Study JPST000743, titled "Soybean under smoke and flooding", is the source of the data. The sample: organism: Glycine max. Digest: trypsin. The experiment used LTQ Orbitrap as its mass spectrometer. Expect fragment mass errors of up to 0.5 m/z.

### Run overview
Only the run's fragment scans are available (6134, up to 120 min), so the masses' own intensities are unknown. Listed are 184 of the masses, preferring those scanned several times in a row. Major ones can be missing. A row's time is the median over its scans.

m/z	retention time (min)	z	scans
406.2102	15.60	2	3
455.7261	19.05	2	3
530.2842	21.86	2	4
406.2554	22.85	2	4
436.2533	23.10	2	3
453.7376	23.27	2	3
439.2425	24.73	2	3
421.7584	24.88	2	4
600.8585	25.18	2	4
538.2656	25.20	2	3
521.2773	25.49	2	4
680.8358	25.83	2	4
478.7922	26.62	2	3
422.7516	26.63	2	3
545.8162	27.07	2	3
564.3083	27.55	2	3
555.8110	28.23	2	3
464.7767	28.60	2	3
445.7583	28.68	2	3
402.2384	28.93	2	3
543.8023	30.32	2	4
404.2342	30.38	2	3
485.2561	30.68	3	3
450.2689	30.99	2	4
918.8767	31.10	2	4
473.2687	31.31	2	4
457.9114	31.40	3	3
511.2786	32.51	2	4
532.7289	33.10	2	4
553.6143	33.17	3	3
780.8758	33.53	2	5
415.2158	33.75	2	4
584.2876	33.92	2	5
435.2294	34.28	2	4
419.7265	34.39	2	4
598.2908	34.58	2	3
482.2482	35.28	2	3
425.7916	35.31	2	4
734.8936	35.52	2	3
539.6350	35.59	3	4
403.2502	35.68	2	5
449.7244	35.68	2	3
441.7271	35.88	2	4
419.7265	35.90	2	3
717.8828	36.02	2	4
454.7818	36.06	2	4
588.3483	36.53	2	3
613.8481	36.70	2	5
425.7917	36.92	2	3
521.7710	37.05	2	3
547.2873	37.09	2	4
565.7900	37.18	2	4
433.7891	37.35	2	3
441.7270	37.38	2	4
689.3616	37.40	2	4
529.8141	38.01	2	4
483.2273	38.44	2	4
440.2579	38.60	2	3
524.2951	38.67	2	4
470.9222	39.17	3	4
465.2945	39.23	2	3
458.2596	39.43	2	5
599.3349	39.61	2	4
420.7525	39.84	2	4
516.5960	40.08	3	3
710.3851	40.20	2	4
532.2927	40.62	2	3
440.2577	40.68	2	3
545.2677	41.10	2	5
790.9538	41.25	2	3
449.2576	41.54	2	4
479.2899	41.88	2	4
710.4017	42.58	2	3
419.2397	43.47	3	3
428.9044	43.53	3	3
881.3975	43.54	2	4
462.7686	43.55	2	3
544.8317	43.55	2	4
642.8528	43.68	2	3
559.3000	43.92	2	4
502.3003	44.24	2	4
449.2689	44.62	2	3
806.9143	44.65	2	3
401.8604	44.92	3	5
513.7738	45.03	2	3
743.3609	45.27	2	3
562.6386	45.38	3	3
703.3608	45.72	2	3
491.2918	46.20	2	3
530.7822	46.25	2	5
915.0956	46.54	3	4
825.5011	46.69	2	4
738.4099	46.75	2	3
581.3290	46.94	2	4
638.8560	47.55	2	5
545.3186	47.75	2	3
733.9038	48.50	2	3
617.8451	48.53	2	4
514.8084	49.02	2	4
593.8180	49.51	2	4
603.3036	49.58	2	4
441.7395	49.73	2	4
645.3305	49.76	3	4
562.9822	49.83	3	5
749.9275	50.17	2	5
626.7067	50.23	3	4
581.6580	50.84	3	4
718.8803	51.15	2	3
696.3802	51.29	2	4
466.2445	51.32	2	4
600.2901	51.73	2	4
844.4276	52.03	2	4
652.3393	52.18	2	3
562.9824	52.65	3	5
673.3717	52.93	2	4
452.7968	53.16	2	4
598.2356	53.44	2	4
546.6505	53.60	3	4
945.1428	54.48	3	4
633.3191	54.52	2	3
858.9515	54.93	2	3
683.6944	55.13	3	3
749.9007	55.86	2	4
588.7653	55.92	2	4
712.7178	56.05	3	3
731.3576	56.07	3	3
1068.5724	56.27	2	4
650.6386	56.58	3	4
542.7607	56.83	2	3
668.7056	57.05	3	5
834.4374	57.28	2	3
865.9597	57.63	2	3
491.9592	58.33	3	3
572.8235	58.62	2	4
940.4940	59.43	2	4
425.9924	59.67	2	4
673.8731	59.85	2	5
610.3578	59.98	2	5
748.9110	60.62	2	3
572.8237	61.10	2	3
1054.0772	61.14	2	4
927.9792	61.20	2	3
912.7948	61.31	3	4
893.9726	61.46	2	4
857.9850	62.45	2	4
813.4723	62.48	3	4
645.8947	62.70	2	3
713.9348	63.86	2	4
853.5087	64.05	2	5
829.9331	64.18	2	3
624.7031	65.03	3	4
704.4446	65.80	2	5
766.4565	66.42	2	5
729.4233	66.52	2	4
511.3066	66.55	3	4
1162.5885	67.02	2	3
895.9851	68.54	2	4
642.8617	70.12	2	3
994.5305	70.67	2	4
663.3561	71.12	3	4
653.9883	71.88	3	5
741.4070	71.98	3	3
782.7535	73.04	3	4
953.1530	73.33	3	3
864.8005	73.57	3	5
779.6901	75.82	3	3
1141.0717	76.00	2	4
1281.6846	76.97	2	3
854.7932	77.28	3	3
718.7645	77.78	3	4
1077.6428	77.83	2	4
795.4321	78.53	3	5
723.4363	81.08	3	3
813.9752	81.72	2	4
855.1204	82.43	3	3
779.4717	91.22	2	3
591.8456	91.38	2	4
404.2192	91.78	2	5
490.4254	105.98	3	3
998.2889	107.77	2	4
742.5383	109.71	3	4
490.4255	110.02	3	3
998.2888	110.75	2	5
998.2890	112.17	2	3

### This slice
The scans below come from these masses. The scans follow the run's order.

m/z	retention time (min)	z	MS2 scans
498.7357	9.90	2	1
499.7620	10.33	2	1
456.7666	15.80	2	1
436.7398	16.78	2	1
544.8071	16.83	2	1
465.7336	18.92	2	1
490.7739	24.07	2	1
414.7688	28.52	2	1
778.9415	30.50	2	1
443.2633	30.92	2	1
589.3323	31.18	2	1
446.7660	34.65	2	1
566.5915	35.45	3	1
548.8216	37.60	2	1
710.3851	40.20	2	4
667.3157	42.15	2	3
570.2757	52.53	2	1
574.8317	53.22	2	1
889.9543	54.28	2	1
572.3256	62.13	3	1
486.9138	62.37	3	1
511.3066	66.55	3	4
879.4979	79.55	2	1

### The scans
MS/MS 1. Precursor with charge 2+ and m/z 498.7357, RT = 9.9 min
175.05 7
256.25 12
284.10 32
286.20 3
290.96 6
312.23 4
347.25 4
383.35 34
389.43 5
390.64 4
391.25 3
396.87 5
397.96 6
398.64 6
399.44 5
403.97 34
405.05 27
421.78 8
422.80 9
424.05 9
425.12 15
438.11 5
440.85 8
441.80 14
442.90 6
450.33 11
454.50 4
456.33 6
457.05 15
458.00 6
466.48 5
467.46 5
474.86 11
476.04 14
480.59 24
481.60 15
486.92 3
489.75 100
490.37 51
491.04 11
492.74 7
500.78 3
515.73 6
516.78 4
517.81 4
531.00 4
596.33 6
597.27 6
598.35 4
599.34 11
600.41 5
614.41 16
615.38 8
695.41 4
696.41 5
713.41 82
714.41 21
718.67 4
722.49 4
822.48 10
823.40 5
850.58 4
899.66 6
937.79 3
Call: PWNTDAHR
Estimated probability: 99%
Peaks accounted for: 489.75 (parent-H2O^2+), 713.41 (y6), 383.35 (y3), 284.10 (b2), 714.41 (y6 iso1), 614.41 (b5), 256.25 (a2), 450.33 (y7^2+), 599.34 (y5), 822.48 (b7), 615.38 (b5 iso1), 596.33 (b5-H2O), 600.41 (y5 iso1), 696.41 (y6-NH3), 823.40 (b7 iso1), 695.41 (y6-H2O), 312.23 (y2)

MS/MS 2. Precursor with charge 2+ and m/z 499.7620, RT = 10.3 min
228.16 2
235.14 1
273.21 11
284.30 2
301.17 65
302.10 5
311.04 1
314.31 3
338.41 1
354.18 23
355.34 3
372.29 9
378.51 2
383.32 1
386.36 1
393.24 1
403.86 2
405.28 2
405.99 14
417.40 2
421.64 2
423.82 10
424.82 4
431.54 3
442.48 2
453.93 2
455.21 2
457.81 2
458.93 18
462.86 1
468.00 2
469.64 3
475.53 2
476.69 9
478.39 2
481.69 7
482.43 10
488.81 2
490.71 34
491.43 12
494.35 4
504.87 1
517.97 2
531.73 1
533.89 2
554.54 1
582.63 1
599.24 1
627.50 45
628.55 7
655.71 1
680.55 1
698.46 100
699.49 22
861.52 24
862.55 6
Call: HYAPINQR
Estimated probability: 95%
Peaks accounted for: 698.46 (y6), 301.17 (b2), 627.50 (y5), 490.71 (parent-H2O^2+), 861.52 (y7), 354.18 (b3-H2O), 699.49 (y6 iso1), 273.21 (a2), 372.29 (b3), 628.55 (y5 iso1), 862.55 (y7 iso1), 431.54 (y7^2+), 314.31 (y5^2+), 355.34 (b3-H2O iso1), 417.40 (y3)

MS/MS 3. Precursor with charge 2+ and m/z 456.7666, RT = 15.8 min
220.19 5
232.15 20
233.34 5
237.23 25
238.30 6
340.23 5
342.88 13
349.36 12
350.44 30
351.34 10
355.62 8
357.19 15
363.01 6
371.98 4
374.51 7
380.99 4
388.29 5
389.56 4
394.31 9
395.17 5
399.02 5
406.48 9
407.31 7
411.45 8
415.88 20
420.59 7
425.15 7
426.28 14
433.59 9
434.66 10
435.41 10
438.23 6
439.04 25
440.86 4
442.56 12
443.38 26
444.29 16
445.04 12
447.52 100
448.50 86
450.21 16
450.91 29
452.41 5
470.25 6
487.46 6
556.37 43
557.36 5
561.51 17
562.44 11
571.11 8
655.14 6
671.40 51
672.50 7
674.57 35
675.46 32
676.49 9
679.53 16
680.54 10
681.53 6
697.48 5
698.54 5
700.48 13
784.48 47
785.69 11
Call: KIDIPNGR
Estimated probability: 99%
Peaks accounted for: 447.52 (parent-H2O^2+), 671.40 (y6), 784.48 (y7), 556.37 (y5), 443.38 (y4), 232.15 (y2), 357.19 (b3), 426.28 (y4-NH3), 672.50 (y6 iso1), 470.25 (b4), 557.36 (y5 iso1), 452.41 (b4-H2O), 340.23 (b3-NH3)

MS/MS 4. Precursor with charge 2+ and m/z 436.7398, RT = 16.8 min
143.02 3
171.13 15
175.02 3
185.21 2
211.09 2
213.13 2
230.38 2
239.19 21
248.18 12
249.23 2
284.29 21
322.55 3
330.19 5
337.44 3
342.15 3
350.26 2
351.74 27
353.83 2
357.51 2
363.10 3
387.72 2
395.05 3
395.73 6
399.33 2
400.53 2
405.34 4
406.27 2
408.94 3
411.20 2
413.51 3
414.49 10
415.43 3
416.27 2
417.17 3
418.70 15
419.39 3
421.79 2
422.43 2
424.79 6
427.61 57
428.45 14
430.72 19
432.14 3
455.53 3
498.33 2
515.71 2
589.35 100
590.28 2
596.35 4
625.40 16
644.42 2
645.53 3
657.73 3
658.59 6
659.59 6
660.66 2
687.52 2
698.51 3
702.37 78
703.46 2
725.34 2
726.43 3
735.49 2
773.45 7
Call: VALPEDTK
Estimated probability: 99%
Peaks accounted for: 589.35 (y5), 702.37 (y6), 427.61 (parent-H2O^2+), 351.74 (y6^2+), 284.29 (b3), 625.40 (b6), 171.13 (b2), 248.18 (y2), 773.45 (y7), 726.43 (b7), 590.28 (y5 iso1), 703.46 (y6 iso1)

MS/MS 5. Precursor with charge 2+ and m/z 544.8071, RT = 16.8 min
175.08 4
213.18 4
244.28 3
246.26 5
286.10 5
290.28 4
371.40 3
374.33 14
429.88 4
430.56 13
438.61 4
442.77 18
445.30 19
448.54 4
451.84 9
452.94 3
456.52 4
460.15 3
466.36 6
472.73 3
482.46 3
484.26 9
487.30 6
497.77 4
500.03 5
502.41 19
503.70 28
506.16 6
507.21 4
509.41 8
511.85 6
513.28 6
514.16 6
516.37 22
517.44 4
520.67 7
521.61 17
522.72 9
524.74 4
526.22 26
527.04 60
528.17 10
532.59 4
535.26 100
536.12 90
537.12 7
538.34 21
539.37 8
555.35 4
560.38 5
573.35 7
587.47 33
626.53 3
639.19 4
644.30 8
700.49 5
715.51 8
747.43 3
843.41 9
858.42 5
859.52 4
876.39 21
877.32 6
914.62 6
Call: VSTTLAAAQAR
Estimated probability: 99%
Peaks accounted for: 587.47 (y6), 516.37 (y5), 502.41 (b5), 445.30 (y4), 374.33 (y3), 843.41 (b9), 451.84 (y9^2+), 484.26 (b5-H2O), 715.51 (b8), 573.35 (b6), 914.62 (b10), 246.26 (y2), 700.49 (y7), 555.35 (b6-H2O), 517.44 (y5 iso1), 626.53 (b7-H2O)

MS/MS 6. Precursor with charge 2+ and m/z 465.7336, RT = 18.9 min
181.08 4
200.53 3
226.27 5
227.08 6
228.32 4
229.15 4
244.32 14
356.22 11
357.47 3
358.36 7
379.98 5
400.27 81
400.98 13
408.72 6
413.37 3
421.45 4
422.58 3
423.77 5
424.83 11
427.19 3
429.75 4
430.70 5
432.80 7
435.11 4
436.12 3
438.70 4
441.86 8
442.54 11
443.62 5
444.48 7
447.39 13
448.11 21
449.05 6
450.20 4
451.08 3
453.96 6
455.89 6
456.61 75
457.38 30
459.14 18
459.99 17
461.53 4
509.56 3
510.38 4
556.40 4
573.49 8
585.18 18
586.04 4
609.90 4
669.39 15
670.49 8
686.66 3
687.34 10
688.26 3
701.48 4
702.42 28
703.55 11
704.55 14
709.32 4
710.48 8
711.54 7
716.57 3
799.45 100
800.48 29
Call: MPEESIPK
Estimated probability: 99%
Peaks accounted for: 799.45 (y7), 400.27 (y7^2+), 456.61 (parent-H2O^2+), 800.48 (y7 iso1), 702.42 (y6), 669.39 (b6-H2O), 244.32 (y2), 703.55 (y6 iso1), 687.34 (b6), 670.49 (b6-H2O iso1), 573.49 (y5), 444.48 (y4), 358.36 (b3), 226.27 (y2-H2O), 229.15 (b2), 357.47 (y3), 688.26 (b6 iso1)

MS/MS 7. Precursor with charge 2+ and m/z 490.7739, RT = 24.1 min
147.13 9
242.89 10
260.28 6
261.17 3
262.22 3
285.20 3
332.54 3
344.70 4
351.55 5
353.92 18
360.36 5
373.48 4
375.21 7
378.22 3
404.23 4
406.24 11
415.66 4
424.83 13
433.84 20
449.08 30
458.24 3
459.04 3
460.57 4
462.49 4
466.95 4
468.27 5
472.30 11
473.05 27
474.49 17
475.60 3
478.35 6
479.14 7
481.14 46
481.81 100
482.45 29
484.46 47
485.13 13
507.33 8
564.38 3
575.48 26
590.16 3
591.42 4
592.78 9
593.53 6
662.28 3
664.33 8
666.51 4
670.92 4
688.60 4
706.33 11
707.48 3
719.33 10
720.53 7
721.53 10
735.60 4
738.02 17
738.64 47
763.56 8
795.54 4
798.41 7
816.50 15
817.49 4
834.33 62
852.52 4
Call: GGQYTTLIK
Estimated probability: 99%
Peaks accounted for: 481.81 (parent-H2O^2+), 834.33 (b8), 738.64 (y6), 575.48 (y5), 433.84 (y7^2+), 474.49 (y4), 816.50 (b8-H2O), 424.83 (y7-H2O^2+), 406.24 (b4), 721.53 (b7 or y6-NH3), 147.13 (y1), 507.33 (b5), 260.28 (y2), 591.42 (b6-NH3), 373.48 (y3), 475.60 (y4 iso1)

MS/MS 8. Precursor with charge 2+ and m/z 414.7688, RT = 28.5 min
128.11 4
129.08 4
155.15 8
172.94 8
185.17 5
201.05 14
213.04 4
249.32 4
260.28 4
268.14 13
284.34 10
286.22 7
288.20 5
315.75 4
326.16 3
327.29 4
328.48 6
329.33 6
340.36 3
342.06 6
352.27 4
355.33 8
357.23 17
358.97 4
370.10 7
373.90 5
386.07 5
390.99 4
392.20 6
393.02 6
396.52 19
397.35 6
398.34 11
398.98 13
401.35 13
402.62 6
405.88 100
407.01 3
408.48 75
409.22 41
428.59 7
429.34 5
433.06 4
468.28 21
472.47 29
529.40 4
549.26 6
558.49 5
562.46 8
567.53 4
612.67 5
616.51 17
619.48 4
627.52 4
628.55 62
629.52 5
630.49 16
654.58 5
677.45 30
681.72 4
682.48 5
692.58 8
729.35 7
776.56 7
Call: VTGVAILR
Estimated probability: 99%
Peaks accounted for: 405.88 (parent-H2O^2+), 628.55 (y6), 472.47 (y4), 357.23 (b4), 201.05 (b2), 401.35 (y3), 288.20 (y2), 629.52 (y6 iso1), 654.58 (b7)

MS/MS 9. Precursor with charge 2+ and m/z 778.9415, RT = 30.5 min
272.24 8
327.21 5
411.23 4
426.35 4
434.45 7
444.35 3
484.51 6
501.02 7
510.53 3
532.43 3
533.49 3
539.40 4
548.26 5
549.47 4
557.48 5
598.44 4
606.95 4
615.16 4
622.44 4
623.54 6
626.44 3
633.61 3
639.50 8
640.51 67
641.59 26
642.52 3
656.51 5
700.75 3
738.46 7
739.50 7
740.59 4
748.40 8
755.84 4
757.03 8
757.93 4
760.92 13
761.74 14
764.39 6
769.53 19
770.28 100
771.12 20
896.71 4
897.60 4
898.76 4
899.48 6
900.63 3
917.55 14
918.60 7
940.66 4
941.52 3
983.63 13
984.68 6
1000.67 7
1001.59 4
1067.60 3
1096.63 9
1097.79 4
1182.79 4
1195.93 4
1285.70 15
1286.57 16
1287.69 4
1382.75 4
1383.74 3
Call: ASSVVISGTDIVRPR
Estimated probability: 99%
Peaks accounted for: 770.28 (parent-H2O^2+), 640.51 (y5), 641.59 (y5 iso1), 1285.70 (b13), 917.55 (b10), 983.63 (y9-NH3), 1096.63 (y10-NH3), 272.24 (y2), 1000.67 (y9), 918.60 (b10 iso1), 738.46 (y6-NH3), 501.02 (y9^2+), 899.48 (b10-H2O), 623.54 (y5-NH3), 984.68 (y9-NH3 iso1), 656.51 (y12^2+), 327.21 (b4-H2O), 1001.59 (y9 iso1), 622.44 (y5-H2O), 606.95 (y11^2+), 1097.79 (y10-NH3 iso1), 539.40 (b6-H2O), 411.23 (y3-NH3), 426.35 (b5-H2O), 1382.75 (b14), 444.35 (b5), 900.63 (b10-H2O iso1), 1383.74 (b14 iso1), 626.44 (b7-H2O)

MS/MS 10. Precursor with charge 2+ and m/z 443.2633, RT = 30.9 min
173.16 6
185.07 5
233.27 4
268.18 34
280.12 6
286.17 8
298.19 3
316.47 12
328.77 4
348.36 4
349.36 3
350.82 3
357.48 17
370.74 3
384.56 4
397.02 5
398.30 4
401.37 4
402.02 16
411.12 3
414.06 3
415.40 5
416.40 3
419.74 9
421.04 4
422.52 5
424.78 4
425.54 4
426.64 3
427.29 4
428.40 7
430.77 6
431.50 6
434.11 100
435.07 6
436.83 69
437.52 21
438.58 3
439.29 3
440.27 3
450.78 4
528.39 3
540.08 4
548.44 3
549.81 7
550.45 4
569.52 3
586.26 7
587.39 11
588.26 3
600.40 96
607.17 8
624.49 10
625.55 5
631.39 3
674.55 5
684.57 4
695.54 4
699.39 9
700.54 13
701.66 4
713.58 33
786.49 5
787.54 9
Call: no confident match

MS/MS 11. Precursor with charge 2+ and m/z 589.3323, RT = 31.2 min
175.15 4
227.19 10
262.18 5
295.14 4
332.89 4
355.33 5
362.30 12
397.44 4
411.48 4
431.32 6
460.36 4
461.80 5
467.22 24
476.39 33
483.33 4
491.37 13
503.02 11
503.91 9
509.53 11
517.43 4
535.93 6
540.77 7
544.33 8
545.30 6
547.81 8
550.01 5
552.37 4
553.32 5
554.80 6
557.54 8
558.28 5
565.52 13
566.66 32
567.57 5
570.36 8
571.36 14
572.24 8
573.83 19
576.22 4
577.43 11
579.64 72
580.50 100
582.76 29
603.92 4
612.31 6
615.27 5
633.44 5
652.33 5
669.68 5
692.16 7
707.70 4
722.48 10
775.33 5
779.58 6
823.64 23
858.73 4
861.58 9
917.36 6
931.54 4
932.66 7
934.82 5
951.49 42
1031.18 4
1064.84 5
Call: ILQTNVFTGGK
Estimated probability: 99%
Peaks accounted for: 580.50 (parent-H2O^2+), 951.49 (y9), 476.39 (y9^2+), 823.64 (y8), 491.37 (y5-H2O), 362.30 (y4), 509.53 (y5), 227.19 (b2), 722.48 (y7), 570.36 (b5), 553.32 (b5-NH3), 355.33 (b3), 552.37 (b5-H2O)

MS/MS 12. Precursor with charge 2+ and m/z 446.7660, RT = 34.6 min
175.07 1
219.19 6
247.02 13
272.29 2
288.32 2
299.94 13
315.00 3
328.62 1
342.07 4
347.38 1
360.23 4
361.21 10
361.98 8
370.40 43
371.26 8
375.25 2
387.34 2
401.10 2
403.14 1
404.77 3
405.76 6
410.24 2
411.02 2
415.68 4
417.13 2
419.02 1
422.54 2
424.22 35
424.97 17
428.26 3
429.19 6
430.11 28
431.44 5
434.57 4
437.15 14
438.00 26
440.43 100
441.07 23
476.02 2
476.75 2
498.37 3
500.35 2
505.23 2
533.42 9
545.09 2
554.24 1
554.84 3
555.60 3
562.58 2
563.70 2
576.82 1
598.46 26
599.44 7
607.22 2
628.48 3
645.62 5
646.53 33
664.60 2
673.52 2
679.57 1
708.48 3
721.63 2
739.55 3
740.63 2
Call: FVLGTLSR
Estimated probability: 95%
Peaks accounted for: 646.53 (y6), 438.00 (parent-H2O^2+), 247.02 (b2), 533.42 (y5), 219.19 (a2), 360.23 (b3), 628.48 (y6-H2O), 375.25 (y3)

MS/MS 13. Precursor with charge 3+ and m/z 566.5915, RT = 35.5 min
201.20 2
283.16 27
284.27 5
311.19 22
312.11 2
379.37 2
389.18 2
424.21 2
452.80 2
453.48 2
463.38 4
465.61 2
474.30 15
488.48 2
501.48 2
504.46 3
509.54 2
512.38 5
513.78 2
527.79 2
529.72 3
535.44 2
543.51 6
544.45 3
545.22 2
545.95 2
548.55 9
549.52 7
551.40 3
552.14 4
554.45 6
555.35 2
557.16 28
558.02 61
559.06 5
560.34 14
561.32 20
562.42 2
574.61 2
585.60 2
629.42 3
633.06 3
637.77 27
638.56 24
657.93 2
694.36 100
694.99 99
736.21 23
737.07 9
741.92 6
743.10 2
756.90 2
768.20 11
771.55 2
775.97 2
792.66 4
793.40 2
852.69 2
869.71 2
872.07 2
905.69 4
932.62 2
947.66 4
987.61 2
Call: YFLC(cam)PISGHC(cam)AGGMK
Estimated probability: 99%
Peaks accounted for: 694.36 (y13^2+), 558.02 (y11^2+), 283.16 (a2), 637.77 (y12^2+), 311.19 (b2), 768.20 (y14^2+), 424.21 (b3)

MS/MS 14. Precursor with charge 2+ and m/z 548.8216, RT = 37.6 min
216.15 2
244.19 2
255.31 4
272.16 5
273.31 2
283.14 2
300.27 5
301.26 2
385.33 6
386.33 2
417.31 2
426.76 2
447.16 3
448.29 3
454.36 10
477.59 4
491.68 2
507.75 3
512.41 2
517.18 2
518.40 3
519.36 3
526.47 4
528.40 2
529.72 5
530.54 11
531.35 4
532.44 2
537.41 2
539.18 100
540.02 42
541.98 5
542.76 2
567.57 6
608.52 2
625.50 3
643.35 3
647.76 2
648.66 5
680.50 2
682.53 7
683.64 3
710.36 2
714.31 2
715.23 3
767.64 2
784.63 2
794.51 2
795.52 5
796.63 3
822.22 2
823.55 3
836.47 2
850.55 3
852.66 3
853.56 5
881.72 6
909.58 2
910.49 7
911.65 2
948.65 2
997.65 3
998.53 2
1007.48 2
Call: NTNSLLPLPK
Estimated probability: 99%
Peaks accounted for: 530.54 (b5), 454.36 (y4), 881.72 (y8), 567.57 (y5), 853.56 (b8), 531.35 (b5 iso1), 643.35 (b6), 625.50 (b6-H2O), 767.64 (y7), 244.19 (y2), 512.41 (b5-H2O), 417.31 (b4), 216.15 (b2)

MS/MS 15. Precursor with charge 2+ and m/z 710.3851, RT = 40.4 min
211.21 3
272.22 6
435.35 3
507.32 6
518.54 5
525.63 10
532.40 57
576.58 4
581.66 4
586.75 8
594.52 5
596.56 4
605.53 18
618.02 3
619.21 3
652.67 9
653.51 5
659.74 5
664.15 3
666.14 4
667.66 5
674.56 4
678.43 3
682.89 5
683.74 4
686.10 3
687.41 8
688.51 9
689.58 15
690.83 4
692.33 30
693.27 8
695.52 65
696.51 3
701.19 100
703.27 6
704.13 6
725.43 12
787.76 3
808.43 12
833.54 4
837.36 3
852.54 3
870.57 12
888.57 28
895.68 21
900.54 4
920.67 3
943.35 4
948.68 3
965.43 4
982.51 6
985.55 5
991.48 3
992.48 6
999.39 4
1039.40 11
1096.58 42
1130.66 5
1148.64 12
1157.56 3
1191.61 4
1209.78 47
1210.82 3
Call: PILGGSSIYPYPR
Estimated probability: 99%
Peaks accounted for: 701.19 (parent-H2O^2+), 695.52 (y5), 532.40 (y4), 1209.78 (y11), 1096.58 (y10), 888.57 (b9), 895.68 (y7), 605.53 (y11^2+), 725.43 (b8), 870.57 (b9-H2O), 808.43 (y6), 1148.64 (b11), 1039.40 (y9), 525.63 (b6), 507.32 (b6-H2O), 272.22 (y2), 982.51 (y8), 1130.66 (b11-H2O), 985.55 (b10), 594.52 (b7-H2O), 1191.61 (y11-H2O), 1210.82 (y11 iso1), 696.51 (y5 iso1), 678.43 (y5-NH3), 435.35 (y3), 211.21 (b2)

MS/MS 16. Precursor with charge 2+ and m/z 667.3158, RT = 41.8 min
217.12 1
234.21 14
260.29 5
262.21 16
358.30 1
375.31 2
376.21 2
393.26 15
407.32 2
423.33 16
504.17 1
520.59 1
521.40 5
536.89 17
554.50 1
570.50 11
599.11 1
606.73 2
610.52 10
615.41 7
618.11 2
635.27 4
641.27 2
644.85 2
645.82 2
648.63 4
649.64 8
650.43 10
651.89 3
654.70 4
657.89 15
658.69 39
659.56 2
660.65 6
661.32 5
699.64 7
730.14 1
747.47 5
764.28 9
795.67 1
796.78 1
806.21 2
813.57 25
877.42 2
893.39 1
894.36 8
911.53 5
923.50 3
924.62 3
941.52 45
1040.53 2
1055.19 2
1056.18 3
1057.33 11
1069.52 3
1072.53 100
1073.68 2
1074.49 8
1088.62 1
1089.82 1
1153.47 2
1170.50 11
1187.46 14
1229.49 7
Call: NFMQNEFYLK
Estimated probability: 99%
Peaks accounted for: 1072.53 (y8), 941.52 (y7), 658.69 (parent-H2O^2+), 813.57 (y6), 536.89 (y8^2+), 262.21 (b2), 423.33 (y3), 393.26 (b3), 1187.46 (b9), 234.21 (a2), 1170.50 (b9-NH3), 570.50 (y4), 1057.33 (b8-NH3), 610.52 (y9^2+), 764.28 (b6), 1074.49 (b8), 894.36 (b7-NH3), 699.64 (y5), 521.40 (b4), 747.47 (b6-NH3), 260.29 (y2), 911.53 (b7), 635.27 (b5), 924.62 (y7-NH3), 923.50 (y7-H2O), 376.21 (b3-NH3), 1073.68 (y8 iso1)

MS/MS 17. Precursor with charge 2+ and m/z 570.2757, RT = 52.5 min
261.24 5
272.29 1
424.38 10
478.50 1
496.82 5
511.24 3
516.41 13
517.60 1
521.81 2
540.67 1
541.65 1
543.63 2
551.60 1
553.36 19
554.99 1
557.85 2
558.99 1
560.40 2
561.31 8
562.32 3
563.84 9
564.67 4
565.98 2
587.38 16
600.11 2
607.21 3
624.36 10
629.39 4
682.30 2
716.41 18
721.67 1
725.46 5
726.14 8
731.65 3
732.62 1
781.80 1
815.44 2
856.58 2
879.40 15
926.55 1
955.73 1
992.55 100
Call: LPNPMYYIE
Estimated probability: 99%
Peaks accounted for: 992.55 (b8), 553.36 (b5), 716.41 (b6), 587.38 (y4), 879.40 (b7), 424.38 (y3), 561.31 (parent-H2O^2+), 261.24 (y2)

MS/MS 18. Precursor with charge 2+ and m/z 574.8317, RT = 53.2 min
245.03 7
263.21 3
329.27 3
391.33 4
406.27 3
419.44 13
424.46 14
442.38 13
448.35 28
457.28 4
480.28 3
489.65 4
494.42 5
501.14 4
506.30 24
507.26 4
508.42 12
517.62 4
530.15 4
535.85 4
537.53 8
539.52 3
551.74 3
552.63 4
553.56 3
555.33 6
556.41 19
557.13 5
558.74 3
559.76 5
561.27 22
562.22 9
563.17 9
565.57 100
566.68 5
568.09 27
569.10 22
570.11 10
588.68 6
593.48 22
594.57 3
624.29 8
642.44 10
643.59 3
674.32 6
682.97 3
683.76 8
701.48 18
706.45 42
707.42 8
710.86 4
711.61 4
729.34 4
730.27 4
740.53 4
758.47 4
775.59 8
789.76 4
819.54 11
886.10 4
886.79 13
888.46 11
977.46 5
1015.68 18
Call: FLLTLLGKED
Estimated probability: 85%
Runners-up: FILTLLGKED (prob. 10%)
I/L variants: identical fragment masses.
Peaks accounted for (top candidate): 565.57 (parent-H2O^2+), 448.35 (y4), 561.27 (y5), 1015.68 (b9), 701.48 (b6), 886.79 (b8), 508.42 (b9^2+), 888.46 (y8), 562.22 (y5 iso1), 775.59 (y7), 245.03 (y2-H2O), 674.32 (y6), 391.33 (y3), 740.53 (b7-H2O), 457.28 (b4-H2O), 263.21 (y2)

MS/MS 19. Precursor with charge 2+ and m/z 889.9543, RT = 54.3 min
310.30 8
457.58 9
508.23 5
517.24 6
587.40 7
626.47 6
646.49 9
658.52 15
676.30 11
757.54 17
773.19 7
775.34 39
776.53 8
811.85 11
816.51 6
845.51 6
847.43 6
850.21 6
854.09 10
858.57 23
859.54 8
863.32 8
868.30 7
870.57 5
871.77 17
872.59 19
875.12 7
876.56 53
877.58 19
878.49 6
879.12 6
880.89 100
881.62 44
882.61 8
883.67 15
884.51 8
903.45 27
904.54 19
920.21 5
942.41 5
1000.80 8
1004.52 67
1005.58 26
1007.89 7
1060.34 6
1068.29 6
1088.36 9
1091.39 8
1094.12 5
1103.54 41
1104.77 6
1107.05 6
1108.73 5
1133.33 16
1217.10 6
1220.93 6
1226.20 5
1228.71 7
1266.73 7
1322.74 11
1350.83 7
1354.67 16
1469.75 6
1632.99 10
Call: AALVASYVTPSDFFYK
Estimated probability: 99%
Peaks accounted for: 880.89 (parent-H2O^2+), 1004.52 (y8), 876.56 (b9), 1103.54 (y9), 775.34 (b8), 903.45 (y7), 1005.58 (y8 iso1), 858.57 (b9-H2O), 877.58 (b9 iso1), 904.54 (y7 iso1), 757.54 (b8-H2O), 658.52 (b7-H2O), 676.30 (b7), 1322.74 (b13), 1632.99 (b15), 310.30 (y2), 776.53 (b8 iso1), 1266.73 (y10), 587.40 (y4-NH3), 845.51 (y15-H2O^2+), 1469.75 (b14)

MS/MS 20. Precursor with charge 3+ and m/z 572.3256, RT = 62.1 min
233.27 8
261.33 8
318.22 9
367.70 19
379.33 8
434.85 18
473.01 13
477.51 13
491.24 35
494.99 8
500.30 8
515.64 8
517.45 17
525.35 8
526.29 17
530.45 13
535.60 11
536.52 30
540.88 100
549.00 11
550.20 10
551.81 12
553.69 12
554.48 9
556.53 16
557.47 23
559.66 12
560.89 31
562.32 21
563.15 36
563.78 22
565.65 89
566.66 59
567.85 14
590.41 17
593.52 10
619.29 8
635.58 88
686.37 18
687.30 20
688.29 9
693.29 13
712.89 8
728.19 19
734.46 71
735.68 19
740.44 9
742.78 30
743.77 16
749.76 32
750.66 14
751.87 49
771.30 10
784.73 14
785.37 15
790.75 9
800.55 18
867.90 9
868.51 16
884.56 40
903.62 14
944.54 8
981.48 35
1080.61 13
Call: LVLTNDDPLVVEFLK
Estimated probability: 99%
Peaks accounted for: 540.88 (b10^2+), 635.58 (y5), 734.46 (y6), 751.87 (y13^2+), 981.48 (b9), 491.24 (b9^2+), 536.52 (y4), 367.70 (y6^2+), 434.85 (b8^2+), 590.41 (b11^2+), 868.51 (b8), 473.01 (y8^2+), 530.45 (y9^2+), 1080.61 (b10), 771.30 (b7), 318.22 (y5^2+), 944.54 (y8)

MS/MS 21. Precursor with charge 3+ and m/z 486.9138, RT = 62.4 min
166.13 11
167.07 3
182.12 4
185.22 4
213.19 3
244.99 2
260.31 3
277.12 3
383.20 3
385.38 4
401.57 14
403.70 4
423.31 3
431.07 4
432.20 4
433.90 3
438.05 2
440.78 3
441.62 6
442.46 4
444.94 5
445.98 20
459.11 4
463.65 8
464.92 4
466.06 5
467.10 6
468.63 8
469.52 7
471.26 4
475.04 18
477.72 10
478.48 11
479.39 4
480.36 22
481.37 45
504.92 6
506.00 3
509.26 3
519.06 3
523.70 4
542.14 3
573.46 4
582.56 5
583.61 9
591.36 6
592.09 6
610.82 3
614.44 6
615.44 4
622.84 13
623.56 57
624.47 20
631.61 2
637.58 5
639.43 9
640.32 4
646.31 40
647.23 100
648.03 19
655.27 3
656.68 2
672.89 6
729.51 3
Call: unassigned

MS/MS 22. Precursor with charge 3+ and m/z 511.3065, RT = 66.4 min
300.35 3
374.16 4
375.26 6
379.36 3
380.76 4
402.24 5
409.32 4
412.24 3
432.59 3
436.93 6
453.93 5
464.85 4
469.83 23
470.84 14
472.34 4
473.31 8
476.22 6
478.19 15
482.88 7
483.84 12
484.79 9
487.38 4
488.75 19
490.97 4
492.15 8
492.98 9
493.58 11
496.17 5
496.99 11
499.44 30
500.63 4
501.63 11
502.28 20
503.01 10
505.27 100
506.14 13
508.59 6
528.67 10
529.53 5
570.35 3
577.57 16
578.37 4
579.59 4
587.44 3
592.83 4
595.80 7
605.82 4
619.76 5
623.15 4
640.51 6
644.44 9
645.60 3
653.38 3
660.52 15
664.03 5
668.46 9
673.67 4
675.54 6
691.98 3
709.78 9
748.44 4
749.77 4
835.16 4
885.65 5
Call: unknown

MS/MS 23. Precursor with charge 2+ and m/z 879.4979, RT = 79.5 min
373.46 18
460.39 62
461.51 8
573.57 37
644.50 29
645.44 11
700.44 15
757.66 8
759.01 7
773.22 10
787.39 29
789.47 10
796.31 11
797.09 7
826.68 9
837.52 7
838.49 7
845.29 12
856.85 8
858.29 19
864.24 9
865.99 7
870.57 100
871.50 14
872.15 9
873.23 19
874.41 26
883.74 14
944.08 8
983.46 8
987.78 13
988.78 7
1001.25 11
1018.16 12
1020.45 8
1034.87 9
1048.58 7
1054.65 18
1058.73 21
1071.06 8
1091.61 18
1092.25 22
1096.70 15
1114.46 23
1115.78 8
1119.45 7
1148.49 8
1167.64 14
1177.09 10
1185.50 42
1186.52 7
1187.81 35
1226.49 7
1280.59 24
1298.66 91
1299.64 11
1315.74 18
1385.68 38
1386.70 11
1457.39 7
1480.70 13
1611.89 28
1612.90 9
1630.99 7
Call: DLTLQEAETIALSILK
Estimated probability: 65%
Runners-up: ELSLQEAETIALSILK (prob. 20%)
The evidence is split between these peptides.
Peaks accounted for (top candidate): 870.57 (parent-H2O^2+), 1298.66 (b12), 460.39 (y4), 1185.50 (b11), 1385.68 (b13), 573.57 (y5), 1187.81 (y11), 644.50 (y6), 1611.89 (b15), 1280.59 (b12-H2O), 1114.46 (b10), 1058.73 (y10), 1315.74 (y12), 373.46 (y3), 1096.70 (b10-H2O), 700.44 (b6), 1167.64 (b11-H2O), 1480.70 (b14-H2O), 987.78 (y9), 645.44 (y6 iso1), 1386.70 (b13 iso1), 1299.64 (b12 iso1), 1612.90 (b15 iso1), 983.46 (b9-H2O), 757.66 (y7), 461.51 (y4 iso1), 988.78 (y9 iso1), 1186.52 (b11 iso1)

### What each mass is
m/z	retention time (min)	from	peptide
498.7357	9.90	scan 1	PWNTDAHR
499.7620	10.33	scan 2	HYAPINQR
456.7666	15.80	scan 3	KIDIPNGR
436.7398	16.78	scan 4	VALPEDTK
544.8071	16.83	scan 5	VSTTLAAAQAR
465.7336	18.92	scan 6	MPEESIPK
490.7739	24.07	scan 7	GGQYTTLIK
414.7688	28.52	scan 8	VTGVAILR
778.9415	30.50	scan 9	ASSVVISGTDIVRPR
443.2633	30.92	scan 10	unknown
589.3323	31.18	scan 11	ILQTNVFTGGK
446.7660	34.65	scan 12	FVLGTLSR
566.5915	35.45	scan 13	YFLC(cam)PISGHC(cam)AGGMK
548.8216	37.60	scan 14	NTNSLLPLPK
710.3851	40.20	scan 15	PILGGSSIYPYPR
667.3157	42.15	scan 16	NFMQNEFYLK
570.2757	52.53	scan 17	LPNPMYYIE
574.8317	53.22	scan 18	FLLTLLGKED
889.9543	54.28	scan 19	AALVASYVTPSDFFYK
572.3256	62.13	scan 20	LVLTNDDPLVVEFLK
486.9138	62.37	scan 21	unknown
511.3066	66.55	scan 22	unknown
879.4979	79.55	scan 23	DLTLQEAETIALSILK (uncertain)